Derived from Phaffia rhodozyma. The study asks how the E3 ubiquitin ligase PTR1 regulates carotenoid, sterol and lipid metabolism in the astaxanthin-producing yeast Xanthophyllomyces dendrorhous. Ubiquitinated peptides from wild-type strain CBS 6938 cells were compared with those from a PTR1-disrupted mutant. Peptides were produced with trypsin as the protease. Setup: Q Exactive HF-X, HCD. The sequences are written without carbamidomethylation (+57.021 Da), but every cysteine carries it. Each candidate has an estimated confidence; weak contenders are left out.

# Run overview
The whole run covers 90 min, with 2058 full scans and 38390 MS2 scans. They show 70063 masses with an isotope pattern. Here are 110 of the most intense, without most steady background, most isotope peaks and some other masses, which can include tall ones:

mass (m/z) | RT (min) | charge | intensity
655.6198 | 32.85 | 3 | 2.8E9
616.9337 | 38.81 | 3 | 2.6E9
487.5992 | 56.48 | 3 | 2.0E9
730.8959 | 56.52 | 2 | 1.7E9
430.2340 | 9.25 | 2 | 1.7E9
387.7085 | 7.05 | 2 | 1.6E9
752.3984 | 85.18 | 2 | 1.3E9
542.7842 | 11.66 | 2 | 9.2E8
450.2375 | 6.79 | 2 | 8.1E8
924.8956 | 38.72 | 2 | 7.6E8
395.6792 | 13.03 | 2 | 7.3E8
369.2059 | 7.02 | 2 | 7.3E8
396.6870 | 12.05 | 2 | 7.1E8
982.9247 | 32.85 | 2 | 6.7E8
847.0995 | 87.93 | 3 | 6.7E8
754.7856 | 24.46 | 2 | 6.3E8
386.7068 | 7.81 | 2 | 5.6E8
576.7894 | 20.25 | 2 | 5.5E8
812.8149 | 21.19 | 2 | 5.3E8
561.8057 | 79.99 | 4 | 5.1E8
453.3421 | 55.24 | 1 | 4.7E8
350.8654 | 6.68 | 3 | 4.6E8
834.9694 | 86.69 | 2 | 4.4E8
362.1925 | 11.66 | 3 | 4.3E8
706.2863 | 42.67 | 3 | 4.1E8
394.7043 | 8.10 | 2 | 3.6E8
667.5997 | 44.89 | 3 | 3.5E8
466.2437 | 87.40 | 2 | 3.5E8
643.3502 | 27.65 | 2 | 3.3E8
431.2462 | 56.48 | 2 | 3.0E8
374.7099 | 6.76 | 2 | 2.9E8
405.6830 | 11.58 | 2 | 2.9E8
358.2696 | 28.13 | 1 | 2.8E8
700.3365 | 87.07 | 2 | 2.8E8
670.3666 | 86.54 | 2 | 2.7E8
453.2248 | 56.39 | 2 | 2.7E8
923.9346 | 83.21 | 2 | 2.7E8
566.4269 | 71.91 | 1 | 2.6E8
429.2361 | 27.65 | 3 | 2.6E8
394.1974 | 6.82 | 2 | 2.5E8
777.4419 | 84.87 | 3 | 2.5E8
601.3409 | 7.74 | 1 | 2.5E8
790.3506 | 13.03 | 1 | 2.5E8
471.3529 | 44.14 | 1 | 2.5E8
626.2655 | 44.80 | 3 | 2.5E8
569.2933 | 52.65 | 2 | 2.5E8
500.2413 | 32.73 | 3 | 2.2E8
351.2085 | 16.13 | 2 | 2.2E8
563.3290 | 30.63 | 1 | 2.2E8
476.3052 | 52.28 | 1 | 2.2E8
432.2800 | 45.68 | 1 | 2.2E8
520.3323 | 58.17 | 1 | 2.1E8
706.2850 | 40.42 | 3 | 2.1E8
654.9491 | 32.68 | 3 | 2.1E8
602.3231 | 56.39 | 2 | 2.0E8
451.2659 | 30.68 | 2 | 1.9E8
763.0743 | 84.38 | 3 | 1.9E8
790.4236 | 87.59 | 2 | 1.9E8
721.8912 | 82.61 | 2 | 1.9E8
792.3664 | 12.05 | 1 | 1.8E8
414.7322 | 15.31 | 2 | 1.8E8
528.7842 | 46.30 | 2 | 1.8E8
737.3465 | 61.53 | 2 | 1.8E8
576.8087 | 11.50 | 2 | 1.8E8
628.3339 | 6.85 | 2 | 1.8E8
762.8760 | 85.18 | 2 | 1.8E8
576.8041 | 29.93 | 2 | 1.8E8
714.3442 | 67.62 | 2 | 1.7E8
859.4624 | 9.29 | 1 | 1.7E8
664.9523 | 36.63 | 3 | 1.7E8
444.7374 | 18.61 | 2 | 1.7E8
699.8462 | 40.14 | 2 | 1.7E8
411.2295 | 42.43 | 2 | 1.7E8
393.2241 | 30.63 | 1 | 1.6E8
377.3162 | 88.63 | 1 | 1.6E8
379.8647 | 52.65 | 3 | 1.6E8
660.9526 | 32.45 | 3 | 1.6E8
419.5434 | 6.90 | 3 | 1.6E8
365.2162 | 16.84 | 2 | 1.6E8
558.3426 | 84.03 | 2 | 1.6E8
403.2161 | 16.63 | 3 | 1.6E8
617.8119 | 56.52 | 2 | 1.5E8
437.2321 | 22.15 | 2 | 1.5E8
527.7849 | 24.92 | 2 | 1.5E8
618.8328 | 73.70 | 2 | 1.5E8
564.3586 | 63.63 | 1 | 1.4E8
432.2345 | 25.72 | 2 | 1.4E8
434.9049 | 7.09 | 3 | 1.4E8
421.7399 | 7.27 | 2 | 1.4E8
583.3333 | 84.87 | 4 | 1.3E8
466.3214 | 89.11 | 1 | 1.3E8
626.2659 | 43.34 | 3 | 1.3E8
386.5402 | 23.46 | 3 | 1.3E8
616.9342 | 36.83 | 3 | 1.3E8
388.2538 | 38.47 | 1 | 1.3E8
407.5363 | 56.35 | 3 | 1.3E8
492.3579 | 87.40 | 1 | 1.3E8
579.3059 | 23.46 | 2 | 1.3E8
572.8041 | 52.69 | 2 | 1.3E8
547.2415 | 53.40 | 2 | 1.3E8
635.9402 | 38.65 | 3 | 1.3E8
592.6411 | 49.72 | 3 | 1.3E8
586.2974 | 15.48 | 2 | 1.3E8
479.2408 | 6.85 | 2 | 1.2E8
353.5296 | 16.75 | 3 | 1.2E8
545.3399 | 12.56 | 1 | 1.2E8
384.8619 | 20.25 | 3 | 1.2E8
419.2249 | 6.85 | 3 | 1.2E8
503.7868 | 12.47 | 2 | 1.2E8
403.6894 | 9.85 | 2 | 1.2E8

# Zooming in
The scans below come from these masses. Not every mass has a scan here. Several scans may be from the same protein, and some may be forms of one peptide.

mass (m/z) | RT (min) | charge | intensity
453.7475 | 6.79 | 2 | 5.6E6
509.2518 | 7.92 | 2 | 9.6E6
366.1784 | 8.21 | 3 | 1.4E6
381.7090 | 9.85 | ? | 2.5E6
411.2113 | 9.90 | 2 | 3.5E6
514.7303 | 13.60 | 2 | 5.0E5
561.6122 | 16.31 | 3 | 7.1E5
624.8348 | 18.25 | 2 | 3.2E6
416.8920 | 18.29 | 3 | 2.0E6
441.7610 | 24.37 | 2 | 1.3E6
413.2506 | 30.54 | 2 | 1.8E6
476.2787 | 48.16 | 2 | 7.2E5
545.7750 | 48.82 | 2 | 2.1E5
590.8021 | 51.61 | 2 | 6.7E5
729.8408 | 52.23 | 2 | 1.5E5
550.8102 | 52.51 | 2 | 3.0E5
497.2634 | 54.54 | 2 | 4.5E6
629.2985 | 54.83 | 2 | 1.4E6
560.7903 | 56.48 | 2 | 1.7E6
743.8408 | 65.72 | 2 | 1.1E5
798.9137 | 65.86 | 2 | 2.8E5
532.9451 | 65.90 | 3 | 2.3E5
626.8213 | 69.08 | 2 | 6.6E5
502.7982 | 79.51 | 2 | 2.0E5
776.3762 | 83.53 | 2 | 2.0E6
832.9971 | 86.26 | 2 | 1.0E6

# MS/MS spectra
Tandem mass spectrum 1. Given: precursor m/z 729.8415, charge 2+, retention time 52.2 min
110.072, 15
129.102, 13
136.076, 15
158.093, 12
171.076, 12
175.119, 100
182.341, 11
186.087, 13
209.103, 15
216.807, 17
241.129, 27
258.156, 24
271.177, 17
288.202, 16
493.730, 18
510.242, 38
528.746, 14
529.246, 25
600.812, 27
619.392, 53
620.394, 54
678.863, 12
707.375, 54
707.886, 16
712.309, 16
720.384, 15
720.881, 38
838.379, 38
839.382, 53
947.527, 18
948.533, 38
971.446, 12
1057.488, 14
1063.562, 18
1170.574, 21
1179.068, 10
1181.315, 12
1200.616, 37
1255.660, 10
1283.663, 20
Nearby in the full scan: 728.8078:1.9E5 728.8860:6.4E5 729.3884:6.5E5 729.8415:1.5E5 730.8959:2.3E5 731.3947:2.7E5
Best hit: unidentified

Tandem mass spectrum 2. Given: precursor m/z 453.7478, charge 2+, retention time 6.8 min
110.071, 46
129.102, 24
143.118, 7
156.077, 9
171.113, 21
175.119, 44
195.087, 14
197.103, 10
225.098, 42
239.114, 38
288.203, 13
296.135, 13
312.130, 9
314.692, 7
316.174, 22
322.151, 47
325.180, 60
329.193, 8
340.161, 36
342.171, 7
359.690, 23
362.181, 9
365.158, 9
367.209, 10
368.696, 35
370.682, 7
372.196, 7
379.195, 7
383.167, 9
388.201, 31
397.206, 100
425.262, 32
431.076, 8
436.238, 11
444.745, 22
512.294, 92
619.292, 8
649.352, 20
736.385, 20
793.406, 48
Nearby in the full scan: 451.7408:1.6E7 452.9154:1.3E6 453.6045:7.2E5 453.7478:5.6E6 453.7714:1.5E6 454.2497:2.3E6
Best hit: IGSHSHIR
How sure: 0.99
Peak labels: 175.119 = y1 +R | 288.203 = y2 +I | 425.262 = y3 +H | 512.294 = y4 +S | 649.352 = y5 +H | 325.180 = y5 2+ | 736.385 = y6 +S | 368.696 = y6 2+ | 793.406 = y7 +G | 397.206 = y7 2+ | 171.113 = b2 +IG | 619.292 = b6 | 316.174 = y5-H2O 2+ | 359.690 = y6-H2O 2+ | 388.201 = y7-H2O 2+ | 143.118 = a2 | 444.745 = p-H2O 2+ | 197.103 = internal SH-CO | 225.098 = internal SH | 312.130 = internal SHS | 110.071 = immonium H

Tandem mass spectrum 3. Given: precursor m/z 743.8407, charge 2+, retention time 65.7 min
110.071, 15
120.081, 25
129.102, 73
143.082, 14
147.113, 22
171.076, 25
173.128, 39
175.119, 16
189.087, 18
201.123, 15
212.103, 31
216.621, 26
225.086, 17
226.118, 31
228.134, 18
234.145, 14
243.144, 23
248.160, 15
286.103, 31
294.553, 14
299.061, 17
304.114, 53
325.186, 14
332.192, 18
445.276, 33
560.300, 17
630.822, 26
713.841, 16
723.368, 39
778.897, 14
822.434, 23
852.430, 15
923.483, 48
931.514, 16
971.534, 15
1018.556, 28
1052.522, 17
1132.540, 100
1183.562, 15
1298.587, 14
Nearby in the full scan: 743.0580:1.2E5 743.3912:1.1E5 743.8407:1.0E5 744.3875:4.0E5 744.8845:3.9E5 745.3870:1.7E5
Best hit: STDMETVYDLGQK
How sure: 0.99
Peak labels: 147.113 = y1 +K | 332.192 = y3 +GQ | 445.276 = y4 +L | 560.300 = y5 +D | 723.368 = y6 +Y | 822.434 = y7 +V | 923.483 = y8 +T | 1052.522 = y9 +E | 1183.562 = y10 +M | 1298.587 = y11 +D | 189.087 = b2 +ST | 304.114 = b3 +D | 129.102 = y1-H2O | 171.076 = b2-H2O | 286.103 = b3-H2O

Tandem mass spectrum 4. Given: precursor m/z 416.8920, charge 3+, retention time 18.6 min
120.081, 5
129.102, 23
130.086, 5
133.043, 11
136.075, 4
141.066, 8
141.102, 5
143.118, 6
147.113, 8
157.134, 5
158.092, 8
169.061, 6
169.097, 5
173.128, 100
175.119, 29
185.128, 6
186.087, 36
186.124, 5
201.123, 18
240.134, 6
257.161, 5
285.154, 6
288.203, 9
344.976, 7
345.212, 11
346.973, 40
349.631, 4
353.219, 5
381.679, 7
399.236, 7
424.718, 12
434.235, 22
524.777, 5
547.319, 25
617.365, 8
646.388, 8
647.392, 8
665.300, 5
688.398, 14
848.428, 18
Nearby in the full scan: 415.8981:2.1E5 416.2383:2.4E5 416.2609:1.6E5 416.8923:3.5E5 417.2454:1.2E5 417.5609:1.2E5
Best hit: TVSICASGKPTK
How sure: 0.99
Peak labels: 147.113 = y1 +K | 345.212 = y3 +PT | 617.365 = y6 +SGK | 688.398 = y7 +A | 848.428 = y8 +C | 424.718 = y8 2+ | 524.777 = y10 2+ +SI | 201.123 = b2 +TV | 129.102 = y1-H2O | 130.086 = y1-NH3 | 173.128 = a2 | 133.043 = immonium C(cam)

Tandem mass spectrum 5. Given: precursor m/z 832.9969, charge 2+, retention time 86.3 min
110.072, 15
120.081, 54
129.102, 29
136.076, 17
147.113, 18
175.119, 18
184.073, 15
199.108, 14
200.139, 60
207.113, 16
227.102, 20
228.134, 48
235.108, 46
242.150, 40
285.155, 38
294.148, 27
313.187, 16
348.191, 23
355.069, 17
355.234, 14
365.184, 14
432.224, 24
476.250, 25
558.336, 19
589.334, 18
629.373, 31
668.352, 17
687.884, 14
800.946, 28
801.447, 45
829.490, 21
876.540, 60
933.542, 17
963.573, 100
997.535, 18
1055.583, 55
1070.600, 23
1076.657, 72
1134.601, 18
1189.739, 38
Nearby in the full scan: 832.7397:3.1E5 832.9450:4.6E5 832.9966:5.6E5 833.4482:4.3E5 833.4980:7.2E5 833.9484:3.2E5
Best hit: YALQLISPAHLVALR
How sure: 0.99
Peak labels: 175.119 = y1 +R | 876.540 = y8 | 963.573 = y9 +S | 1076.657 = y10 +I | 1189.739 = y11 +L | 235.108 = b2 +YA | 348.191 = b3 +L | 476.250 = b4 +Q | 589.334 = b5 +L | 207.113 = a2 | 313.187 = internal ALQ | 355.234 = internal LQL | 110.072 = immonium H | 136.076 = immonium Y

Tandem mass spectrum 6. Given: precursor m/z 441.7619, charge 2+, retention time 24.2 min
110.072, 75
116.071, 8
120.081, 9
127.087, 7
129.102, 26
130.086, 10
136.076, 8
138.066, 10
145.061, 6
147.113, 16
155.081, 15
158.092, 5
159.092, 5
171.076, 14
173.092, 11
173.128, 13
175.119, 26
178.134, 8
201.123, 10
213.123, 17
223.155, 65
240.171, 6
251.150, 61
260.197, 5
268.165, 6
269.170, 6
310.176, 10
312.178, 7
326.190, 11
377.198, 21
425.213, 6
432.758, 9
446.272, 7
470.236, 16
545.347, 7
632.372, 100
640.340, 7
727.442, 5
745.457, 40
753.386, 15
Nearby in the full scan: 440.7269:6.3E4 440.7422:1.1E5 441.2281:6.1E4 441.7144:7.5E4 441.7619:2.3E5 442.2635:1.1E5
Best hit: HLSVLASR
How sure: 0.99
Peak labels: 175.119 = y1 +R | 446.272 = y4 +LAS | 632.372 = y6 +SV | 745.457 = y7 +L | 251.150 = b2 +HL | 158.092 = y1-NH3 | 727.442 = y7-H2O | 223.155 = a2 | 432.758 = p-H2O 2+ | 173.128 = internal LS-CO | 201.123 = internal LS | 110.072 = immonium H

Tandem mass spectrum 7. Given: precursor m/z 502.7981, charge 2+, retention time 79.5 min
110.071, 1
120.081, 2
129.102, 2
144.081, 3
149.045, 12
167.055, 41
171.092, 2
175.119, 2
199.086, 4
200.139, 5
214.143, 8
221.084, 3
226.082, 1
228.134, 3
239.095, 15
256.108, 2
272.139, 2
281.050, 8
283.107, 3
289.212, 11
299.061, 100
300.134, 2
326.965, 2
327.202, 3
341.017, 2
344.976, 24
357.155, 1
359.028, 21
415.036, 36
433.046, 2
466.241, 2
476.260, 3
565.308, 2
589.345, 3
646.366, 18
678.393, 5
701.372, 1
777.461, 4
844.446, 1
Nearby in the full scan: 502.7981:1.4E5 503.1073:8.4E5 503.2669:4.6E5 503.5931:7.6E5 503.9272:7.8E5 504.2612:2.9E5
Best hit: NLVLVGFSR
How sure: 0.90
Peak labels: 175.119 = y1 +R | 466.241 = y4 +GFS | 565.308 = y5 +V | 678.393 = y6 +L | 777.461 = y7 +V | 228.134 = b2 +NL | 327.202 = b3 +V | 200.139 = a2 | 120.081 = immonium F

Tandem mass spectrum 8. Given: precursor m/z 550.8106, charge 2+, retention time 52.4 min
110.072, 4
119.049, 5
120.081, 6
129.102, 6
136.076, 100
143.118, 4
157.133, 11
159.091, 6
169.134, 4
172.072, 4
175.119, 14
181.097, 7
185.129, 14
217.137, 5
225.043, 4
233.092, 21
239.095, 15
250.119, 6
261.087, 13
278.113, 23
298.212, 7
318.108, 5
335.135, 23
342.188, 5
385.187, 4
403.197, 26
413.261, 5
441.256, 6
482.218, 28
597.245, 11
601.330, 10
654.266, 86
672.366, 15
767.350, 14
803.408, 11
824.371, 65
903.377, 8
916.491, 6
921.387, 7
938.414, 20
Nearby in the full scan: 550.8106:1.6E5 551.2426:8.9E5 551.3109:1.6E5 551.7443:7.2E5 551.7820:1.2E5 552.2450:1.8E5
Best hit: AILMAGPVGSGK
How sure: 0.90
Peak labels: 601.330 = y7 | 672.366 = y8 +A | 803.408 = y9 +M | 916.491 = y10 +L | 185.129 = b2 +AI | 298.212 = b3 +L | 129.102 = y1-H2O | 157.133 = a2
Likely interfering peptide: YNGLGDCFR (2+), giving 175.119 = y1 | 278.113 = b2 | 335.135 = b3 | 482.218 = y3 | 597.245 = y4 | 654.266 = y5 | 767.350 = y6 | 824.371 = y7 | 938.414 = y8

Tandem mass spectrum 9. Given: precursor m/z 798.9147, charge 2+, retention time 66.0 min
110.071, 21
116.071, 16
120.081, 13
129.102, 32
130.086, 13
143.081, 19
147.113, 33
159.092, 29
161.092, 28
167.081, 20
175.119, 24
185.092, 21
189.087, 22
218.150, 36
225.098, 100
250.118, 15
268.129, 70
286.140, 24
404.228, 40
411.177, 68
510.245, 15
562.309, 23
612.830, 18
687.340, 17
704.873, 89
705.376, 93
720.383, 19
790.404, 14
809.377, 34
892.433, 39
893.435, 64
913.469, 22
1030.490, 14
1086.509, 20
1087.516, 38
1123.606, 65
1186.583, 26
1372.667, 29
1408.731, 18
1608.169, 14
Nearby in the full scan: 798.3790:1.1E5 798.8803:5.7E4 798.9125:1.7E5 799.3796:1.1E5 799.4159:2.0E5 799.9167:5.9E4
Best hit: STPSTPIHCIVWAK
How sure: 0.99
Peak labels: 147.113 = y1 +K | 218.150 = y2 +A | 404.228 = y3 +W | 913.469 = y7 | 1123.606 = y9 +PI | 562.309 = y9 2+ | 612.830 = y10 2+ +T | 1408.731 = y12 +PS | 704.873 = y12 2+ | 189.087 = b2 +ST | 286.140 = b3 +P | 129.102 = y1-H2O | 130.086 = y1-NH3 | 268.129 = b3-H2O | 161.092 = a2 | 790.404 = p-NH3 2+ | 167.081 = internal PS-H2O | 185.092 = internal PS | 411.177 = internal IHC | 510.245 = internal HCIV | 720.383 = internal PIHCIV | 110.071 = immonium H | 159.092 = immonium W | 705.376 = y12 2+ 13C

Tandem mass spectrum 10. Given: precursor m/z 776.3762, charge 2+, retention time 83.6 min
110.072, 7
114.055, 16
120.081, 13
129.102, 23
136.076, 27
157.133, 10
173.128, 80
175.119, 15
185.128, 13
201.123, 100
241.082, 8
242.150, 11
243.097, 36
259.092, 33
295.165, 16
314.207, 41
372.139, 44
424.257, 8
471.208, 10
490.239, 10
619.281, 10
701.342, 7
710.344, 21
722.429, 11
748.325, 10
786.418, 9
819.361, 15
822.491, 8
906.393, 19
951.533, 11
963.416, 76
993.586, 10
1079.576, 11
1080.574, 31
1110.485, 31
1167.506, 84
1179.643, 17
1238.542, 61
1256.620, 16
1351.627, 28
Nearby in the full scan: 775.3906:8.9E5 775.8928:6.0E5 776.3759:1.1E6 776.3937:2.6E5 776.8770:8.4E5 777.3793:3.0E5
Best hit: TVLAGFGSAEEWER
How sure: 0.99
Peak labels: 175.119 = y1 +R | 490.239 = y3 +WE | 619.281 = y4 +E | 748.325 = y5 +E | 819.361 = y6 +A | 906.393 = y7 +S | 963.416 = y8 +G | 1110.485 = y9 +F | 1167.506 = y10 +G | 1238.542 = y11 +A | 1351.627 = y12 +L | 201.123 = b2 +TV | 314.207 = b3 +L | 424.257 = b5-H2O | 786.418 = b9-H2O | 173.128 = a2 | 157.133 = internal LA-CO | 185.128 = internal LA | 241.082 = internal EE-H2O | 242.150 = internal LAG | 259.092 = internal EE | 120.081 = immonium F

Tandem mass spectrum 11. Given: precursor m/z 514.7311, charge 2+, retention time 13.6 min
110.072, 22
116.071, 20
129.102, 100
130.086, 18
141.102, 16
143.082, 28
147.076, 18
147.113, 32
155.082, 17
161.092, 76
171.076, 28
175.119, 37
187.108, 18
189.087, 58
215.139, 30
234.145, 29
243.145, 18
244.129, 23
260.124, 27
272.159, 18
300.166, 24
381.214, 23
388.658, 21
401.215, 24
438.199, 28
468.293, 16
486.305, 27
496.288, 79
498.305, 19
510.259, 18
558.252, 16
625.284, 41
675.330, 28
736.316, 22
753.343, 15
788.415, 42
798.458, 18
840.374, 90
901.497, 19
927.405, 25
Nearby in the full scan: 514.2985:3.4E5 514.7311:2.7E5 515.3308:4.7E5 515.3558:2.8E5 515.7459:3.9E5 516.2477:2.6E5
Best hit: TSSQDEFSK
How sure: 0.99
Peak labels: 147.113 = y1 +K | 234.145 = y2 +S | 381.214 = y3 +F | 510.259 = y4 +E | 625.284 = y5 +D | 753.343 = y6 +Q | 840.374 = y7 +S | 927.405 = y8 +S | 189.087 = b2 +TS | 129.102 = y1-H2O | 130.086 = y1-NH3 | 736.316 = y6-NH3 | 171.076 = b2-H2O | 161.092 = a2

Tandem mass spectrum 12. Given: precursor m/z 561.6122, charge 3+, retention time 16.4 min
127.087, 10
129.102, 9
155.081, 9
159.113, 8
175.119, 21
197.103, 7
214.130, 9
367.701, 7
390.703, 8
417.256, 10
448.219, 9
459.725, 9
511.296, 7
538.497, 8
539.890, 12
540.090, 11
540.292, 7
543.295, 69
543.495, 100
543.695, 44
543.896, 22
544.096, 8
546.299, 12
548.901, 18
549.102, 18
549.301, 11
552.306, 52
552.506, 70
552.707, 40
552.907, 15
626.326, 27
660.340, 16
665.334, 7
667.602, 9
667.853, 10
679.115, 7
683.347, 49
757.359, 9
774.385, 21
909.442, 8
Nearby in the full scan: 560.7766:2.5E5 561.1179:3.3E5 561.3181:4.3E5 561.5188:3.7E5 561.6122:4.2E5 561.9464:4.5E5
Best hit: GRPSLDGPENNEK[GG]R
How sure: 0.99
Peak labels: 175.119 = y1 +R | 417.256 = y2 +K[GG] | 546.299 = y3 +E | 660.340 = y4 +N | 774.385 = y5 +N | 214.130 = b2 +GR | 511.296 = b5 +PSL | 626.326 = b6 +D | 683.347 = b7 +G | 390.703 = b8 2+ +P | 909.442 = b9 +E | 757.359 = y5-NH3 | 197.103 = b2-NH3 | 665.334 = b7-H2O

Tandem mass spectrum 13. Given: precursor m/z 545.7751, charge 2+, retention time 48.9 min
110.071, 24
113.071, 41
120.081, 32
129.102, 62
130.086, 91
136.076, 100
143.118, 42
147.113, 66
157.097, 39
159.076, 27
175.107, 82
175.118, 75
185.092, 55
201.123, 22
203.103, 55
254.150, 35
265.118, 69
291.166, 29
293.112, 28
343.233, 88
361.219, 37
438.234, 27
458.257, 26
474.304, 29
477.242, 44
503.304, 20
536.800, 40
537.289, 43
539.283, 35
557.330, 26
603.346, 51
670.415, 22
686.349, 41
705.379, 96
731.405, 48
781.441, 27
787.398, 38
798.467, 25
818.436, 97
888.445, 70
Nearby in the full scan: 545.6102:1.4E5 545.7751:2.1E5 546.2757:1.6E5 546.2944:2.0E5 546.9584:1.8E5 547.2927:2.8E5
Best hit: TTTTFTFSGK
How sure: 0.99
Peak labels: 147.113 = y1 +K | 291.166 = y3 +SG | 438.234 = y4 +F | 539.283 = y5 +T | 686.349 = y6 +F | 787.398 = y7 +T | 888.445 = y8 +T | 203.103 = b2 +TT | 129.102 = y1-H2O | 130.086 = y1-NH3 | 185.092 = b2-H2O | 175.107 = a2 | 120.081 = immonium F
Likely interfering peptide: YEQIVDPVK (2+), giving 293.112 = b2 | 343.233 = y3 | 458.257 = y4 | 557.330 = y5 | 670.415 = y6 | 798.467 = y7

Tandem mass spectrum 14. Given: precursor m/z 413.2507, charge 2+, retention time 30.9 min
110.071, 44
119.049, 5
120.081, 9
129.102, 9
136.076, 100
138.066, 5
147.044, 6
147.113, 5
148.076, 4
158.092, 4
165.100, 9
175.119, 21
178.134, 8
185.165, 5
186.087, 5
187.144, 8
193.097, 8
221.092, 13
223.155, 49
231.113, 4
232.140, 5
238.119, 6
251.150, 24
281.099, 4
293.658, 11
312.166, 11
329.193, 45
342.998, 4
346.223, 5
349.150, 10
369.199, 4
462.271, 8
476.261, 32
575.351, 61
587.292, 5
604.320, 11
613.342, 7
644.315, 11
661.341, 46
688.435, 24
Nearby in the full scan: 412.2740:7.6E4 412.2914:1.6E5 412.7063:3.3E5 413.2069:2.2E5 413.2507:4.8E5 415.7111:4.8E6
Best hit: HILSLSR
How sure: 0.98
Peak labels: 175.119 = y1 +R | 462.271 = y4 +SLS | 575.351 = y5 +L | 688.435 = y6 +I | 251.150 = b2 +HI | 158.092 = y1-NH3 | 346.223 = b3-H2O | 223.155 = a2 | 110.071 = immonium H
Likely interfering peptide: YGQFPGR (2+), giving 221.092 = b2 | 232.140 = y2 | 329.193 = y3 | 349.150 = b3 | 476.261 = y4 | 604.320 = y5 | 661.341 = y6

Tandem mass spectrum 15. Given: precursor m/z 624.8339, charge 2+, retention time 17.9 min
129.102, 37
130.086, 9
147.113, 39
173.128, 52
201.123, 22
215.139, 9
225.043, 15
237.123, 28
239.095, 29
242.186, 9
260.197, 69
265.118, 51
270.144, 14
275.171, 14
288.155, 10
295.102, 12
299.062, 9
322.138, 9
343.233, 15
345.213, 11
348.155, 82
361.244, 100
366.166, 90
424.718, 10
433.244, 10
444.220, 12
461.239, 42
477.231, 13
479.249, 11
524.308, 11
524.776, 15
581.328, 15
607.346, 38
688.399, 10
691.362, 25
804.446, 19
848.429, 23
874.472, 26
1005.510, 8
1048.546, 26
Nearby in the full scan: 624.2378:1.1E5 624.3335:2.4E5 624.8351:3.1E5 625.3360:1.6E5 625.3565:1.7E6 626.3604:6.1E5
Same neutral mass as scan 4, in a different charge state. The peaks in common include that scan's b2, y1, y3, y7, y8, y8 2+ and y10 2+.
Best hit: TVSICASGKPTK
How sure: 0.99
Peak labels: 147.113 = y1 +K | 345.213 = y3 +PT | 688.399 = y7 | 848.429 = y8 +C | 424.718 = y8 2+ | 1048.546 = y10 +SI | 524.776 = y10 2+ | 201.123 = b2 +TV | 288.155 = b3 +S | 129.102 = y1-H2O | 130.086 = y1-NH3 | 270.144 = b3-H2O | 444.220 = b9-NH3 2+ | 173.128 = a2

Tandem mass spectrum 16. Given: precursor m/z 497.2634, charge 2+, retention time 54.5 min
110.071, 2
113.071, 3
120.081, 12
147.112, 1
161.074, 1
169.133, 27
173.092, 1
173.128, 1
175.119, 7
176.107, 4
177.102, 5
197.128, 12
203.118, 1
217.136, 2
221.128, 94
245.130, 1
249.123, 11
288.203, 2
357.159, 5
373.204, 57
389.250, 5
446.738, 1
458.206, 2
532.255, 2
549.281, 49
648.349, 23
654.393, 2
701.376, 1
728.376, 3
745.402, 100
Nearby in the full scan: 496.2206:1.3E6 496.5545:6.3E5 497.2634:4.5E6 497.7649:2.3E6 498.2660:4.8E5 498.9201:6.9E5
Best hit: TFPVCTIR
How sure: 0.99
Peak labels: 175.119 = y1 +R | 288.203 = y2 +I | 389.250 = y3 +T | 549.281 = y4 +C | 648.349 = y5 +V | 745.402 = y6 +P | 373.204 = y6 2+ | 446.738 = y7 2+ +F | 249.123 = b2 +TF | 532.255 = y4-NH3 | 728.376 = y6-NH3 | 221.128 = a2 | 169.133 = internal PV-CO | 197.128 = internal PV | 245.130 = internal FP | 357.159 = internal PVC | 458.206 = internal PVCT | 120.081 = immonium F

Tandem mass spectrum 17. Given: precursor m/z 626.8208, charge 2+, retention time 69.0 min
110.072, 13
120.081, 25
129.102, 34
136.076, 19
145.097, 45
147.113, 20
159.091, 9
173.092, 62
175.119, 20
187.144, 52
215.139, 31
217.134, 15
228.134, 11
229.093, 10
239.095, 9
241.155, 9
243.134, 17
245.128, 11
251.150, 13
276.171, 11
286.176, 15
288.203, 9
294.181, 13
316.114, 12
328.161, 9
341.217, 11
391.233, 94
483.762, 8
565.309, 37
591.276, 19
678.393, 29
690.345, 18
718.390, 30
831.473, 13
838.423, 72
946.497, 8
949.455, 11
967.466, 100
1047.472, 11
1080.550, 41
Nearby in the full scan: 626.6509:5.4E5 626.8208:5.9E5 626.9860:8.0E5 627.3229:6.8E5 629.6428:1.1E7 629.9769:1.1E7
Best hit: TAIECINYLR
How sure: 0.99
Peak labels: 175.119 = y1 +R | 288.203 = y2 +L | 565.309 = y4 +NY | 678.393 = y5 +I | 838.423 = y6 +C | 967.466 = y7 +E | 1080.550 = y8 +I | 173.092 = b2 +TA | 286.176 = b3 +I | 949.455 = y7-H2O | 145.097 = a2 | 215.139 = internal IE-CO | 228.134 = internal IN | 243.134 = internal IE | 136.076 = immonium Y
Likely interfering peptide: FKDAEVQNDINNVPFK (3+), giving 147.113 = y1 | 276.171 = b2 | 294.181 = y2 | 391.233 = y3 | 591.276 = b5 | 690.345 = b6 | 718.390 = y6 | 831.473 = y7 | 946.497 = y8 | 1047.472 = b9

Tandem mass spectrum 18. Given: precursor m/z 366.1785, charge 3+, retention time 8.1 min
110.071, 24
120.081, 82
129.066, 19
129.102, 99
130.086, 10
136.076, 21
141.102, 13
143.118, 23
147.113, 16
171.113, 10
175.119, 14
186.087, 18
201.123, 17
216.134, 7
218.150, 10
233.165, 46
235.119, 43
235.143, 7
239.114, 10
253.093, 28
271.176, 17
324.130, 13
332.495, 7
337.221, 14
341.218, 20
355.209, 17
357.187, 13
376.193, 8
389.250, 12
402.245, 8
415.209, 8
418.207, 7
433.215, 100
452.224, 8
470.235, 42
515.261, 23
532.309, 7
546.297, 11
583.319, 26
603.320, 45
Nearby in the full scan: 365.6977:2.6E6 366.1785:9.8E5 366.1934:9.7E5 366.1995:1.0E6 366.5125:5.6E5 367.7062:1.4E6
Best hit: THDLSQHMK
How sure: 0.50
Peak labels: 147.113 = y1 +K | 415.209 = y3 +HM | 332.495 = y8 3+ | 239.114 = b2 +TH | 129.102 = y1-H2O | 130.086 = y1-NH3 | 110.071 = immonium H

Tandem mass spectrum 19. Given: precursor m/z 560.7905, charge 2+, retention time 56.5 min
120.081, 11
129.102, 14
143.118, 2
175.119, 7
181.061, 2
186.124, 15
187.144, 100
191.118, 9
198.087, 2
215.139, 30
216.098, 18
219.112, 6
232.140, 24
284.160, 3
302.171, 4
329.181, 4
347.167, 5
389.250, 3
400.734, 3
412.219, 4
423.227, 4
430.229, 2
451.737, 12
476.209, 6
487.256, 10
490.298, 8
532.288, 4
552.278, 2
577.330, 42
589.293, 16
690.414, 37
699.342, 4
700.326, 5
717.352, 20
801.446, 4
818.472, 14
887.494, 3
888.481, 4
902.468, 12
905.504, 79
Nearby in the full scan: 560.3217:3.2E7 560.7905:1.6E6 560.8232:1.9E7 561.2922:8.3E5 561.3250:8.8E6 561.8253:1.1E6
Best hit: KGENLEAFGR
How sure: 0.45
Peak labels: 175.119 = y1 +R | 232.140 = y2 +G | 186.124 = b2 +KG | 552.278 = p-NH3 2+ | 120.081 = immonium F
Likely interfering peptide: TLSQLSTTLR (2+), giving 215.139 = b2 | 302.171 = b3 | 389.250 = y3 | 430.229 = b4 | 490.298 = y4 | 577.330 = y5 | 690.414 = y6 | 818.472 = y7 | 905.504 = y8

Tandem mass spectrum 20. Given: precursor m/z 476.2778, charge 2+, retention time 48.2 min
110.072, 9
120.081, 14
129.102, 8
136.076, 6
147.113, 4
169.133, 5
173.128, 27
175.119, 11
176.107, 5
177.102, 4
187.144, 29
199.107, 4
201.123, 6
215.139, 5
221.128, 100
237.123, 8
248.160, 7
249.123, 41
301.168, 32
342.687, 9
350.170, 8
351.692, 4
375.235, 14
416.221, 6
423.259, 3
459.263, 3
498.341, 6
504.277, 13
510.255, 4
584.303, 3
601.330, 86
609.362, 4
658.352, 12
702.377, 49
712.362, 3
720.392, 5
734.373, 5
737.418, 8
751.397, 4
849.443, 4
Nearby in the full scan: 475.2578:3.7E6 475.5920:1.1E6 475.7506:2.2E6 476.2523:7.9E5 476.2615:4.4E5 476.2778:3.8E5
Best hit: TLQSVYLK
How sure: 0.90
Peak labels: 147.113 = y1 +K | 423.259 = y3 +YL | 609.362 = y5 +SV | 737.418 = y6 +Q | 215.139 = b2 +TL | 129.102 = y1-H2O | 720.392 = y6-NH3 | 187.144 = a2 | 136.076 = immonium Y
Likely interfering peptide: TFTPESLR (2+), giving 175.119 = y1 | 249.123 = b2 | 350.170 = b3 | 375.235 = y3 | 504.277 = y4 | 601.330 = y5 | 702.377 = y6 | 849.443 = y7

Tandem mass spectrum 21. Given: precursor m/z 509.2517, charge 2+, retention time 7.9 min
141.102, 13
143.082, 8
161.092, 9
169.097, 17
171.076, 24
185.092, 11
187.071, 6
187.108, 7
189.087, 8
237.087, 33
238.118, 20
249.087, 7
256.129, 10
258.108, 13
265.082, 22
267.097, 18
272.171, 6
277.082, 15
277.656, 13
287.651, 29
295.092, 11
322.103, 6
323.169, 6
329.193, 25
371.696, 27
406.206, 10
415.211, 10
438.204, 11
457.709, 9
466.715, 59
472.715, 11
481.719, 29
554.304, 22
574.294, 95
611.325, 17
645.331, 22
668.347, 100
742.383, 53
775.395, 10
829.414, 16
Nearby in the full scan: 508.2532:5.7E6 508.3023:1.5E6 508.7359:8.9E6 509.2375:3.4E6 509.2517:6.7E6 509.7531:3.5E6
Best hit: TSSPAPTNSR
How sure: 0.90
Peak labels: 574.294 = y5 | 287.651 = y5 2+ | 645.331 = y6 +A | 323.169 = y6 2+ | 742.383 = y7 +P | 371.696 = y7 2+ | 829.414 = y8 +S | 415.211 = y8 2+ | 189.087 = b2 +TS | 406.206 = y8-H2O 2+ | 171.076 = b2-H2O | 258.108 = b3-H2O | 161.092 = a2 | 238.118 = internal SPA-H2O | 256.129 = internal SPA

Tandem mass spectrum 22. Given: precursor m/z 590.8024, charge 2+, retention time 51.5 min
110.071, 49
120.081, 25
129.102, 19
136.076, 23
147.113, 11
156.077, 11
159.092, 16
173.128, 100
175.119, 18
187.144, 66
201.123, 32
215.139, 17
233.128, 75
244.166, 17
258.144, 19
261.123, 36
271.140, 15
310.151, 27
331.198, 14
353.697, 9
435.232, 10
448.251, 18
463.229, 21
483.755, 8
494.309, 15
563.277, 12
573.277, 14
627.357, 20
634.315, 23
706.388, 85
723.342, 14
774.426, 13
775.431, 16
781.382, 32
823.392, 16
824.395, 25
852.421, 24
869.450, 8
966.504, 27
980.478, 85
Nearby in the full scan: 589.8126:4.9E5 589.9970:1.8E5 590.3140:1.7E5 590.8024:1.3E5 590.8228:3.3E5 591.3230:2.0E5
Best hit: TVGAAFADVSSR
How sure: 0.99
Peak labels: 175.119 = y1 +R | 448.251 = y4 +VSS | 563.277 = y5 +D | 634.315 = y6 +A | 781.382 = y7 +F | 852.421 = y8 +A | 980.478 = y10 +GA | 201.123 = b2 +TV | 258.144 = b3 +G | 173.128 = a2 | 120.081 = immonium F
Likely interfering peptide: TLPYPDIHPK (2+), giving 147.113 = y1 | 215.139 = b2 | 244.166 = y2 | 494.309 = y4 | 706.388 = y6 | 869.450 = y7 | 966.504 = y8

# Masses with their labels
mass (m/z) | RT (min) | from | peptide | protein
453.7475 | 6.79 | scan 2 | IGSHSHIR | RuvB-like helicase (A0A0F7SVK1)
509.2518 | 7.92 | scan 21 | TSSPAPTNSR | Uncharacterized protein (A0A0F7SQJ9)
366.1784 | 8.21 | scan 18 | THDLSQHMK (uncertain) | Dna mismatch repair protein msh2 (A0A0F7SJ43), if the peptide is right
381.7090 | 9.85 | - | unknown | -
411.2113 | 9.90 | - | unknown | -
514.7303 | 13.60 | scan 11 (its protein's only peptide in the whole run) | TSSQDEFSK | GET1 (rests on one peptide)
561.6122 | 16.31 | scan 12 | GRPSLDGPENNEK[GG]R | Uncharacterized protein (A0A0F7SQJ9)
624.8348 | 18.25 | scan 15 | TVSICASGKPTK | Uncharacterized protein (A0A0F7SQJ9)
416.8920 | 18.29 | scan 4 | TVSICASGKPTK | Uncharacterized protein (A0A0F7SQJ9)
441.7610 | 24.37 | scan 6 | HLSVLASR | Uncharacterized protein (A0A0F7SQJ9)
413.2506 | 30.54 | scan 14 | HILSLSR | Uncharacterized protein (A0A0F7SQJ9)
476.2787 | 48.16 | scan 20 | TLQSVYLK | Dna mismatch repair protein msh2 (A0A0F7SJ43)
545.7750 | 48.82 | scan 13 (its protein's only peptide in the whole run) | TTTTFTFSGK | Dopey and related predicted leucine zipper transcription factors (A0A0F7SS94) (rests on one peptide)
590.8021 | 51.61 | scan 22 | TVGAAFADVSSR | Dna mismatch repair protein msh2 (A0A0F7SJ43)
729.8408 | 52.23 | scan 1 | unknown | -
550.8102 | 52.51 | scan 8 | AILMAGPVGSGK | RuvB-like helicase (A0A0F7SVK1)
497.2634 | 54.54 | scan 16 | TFPVCTIR | Ubiquitin-activating enzyme E1-like (A0A0F7SG24)
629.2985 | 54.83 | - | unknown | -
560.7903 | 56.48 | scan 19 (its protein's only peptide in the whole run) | KGENLEAFGR (only a guess) | Uncharacterized protein (A0A0F7SEE2), if the peptide is right (rests on one peptide)
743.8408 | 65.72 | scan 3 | STDMETVYDLGQK | RuvB-like helicase (A0A0F7SVK1)
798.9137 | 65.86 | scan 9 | STPSTPIHCIVWAK | Ubiquitin-activating enzyme E1-like (A0A0F7SG24)
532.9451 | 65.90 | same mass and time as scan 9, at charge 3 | STPSTPIHCIVWAK | Ubiquitin-activating enzyme E1-like (A0A0F7SG24)
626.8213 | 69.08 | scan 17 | TAIECINYLR | Structural maintenance of chromosomes protein (A0A0F7SGA4)
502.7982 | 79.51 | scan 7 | NLVLVGFSR | Ubiquitin-activating enzyme E1-like (A0A0F7SG24)
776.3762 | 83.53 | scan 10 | TVLAGFGSAEEWER | Uncharacterized protein (A0A0F7SQJ9)
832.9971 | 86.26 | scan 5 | YALQLISPAHLVALR | RuvB-like helicase (A0A0F7SVK1)

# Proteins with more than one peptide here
- Scans 2, 3, 5 and 8: 4 peptides of RuvB-like helicase (A0A0F7SVK1, Phaffia rhodozyma). These scans cover residues 19-26, 69-80, 161-173 and 397-411 of its 471 residues.
- Scans 4, 6, 10, 12, 14, 15 and 21: 6 peptides of Uncharacterized protein (A0A0F7SQJ9, Phaffia rhodozyma). These scans cover residues 18-27, 39-52, 61-67, 170-177, 294-305 and 575-588 of its 627 residues.
- Scans 7, 9 and 16: 3 peptides of Ubiquitin-activating enzyme E1-like (A0A0F7SG24, Phaffia rhodozyma). These scans cover residues 39-47 and 173-194 of its 648 residues.
- Scans 20 and 22: 2 peptides of Dna mismatch repair protein msh2 (A0A0F7SJ43, Phaffia rhodozyma). These scans cover residues 165-176 and 378-385 of its 948 residues. Scan 18 may belong here too.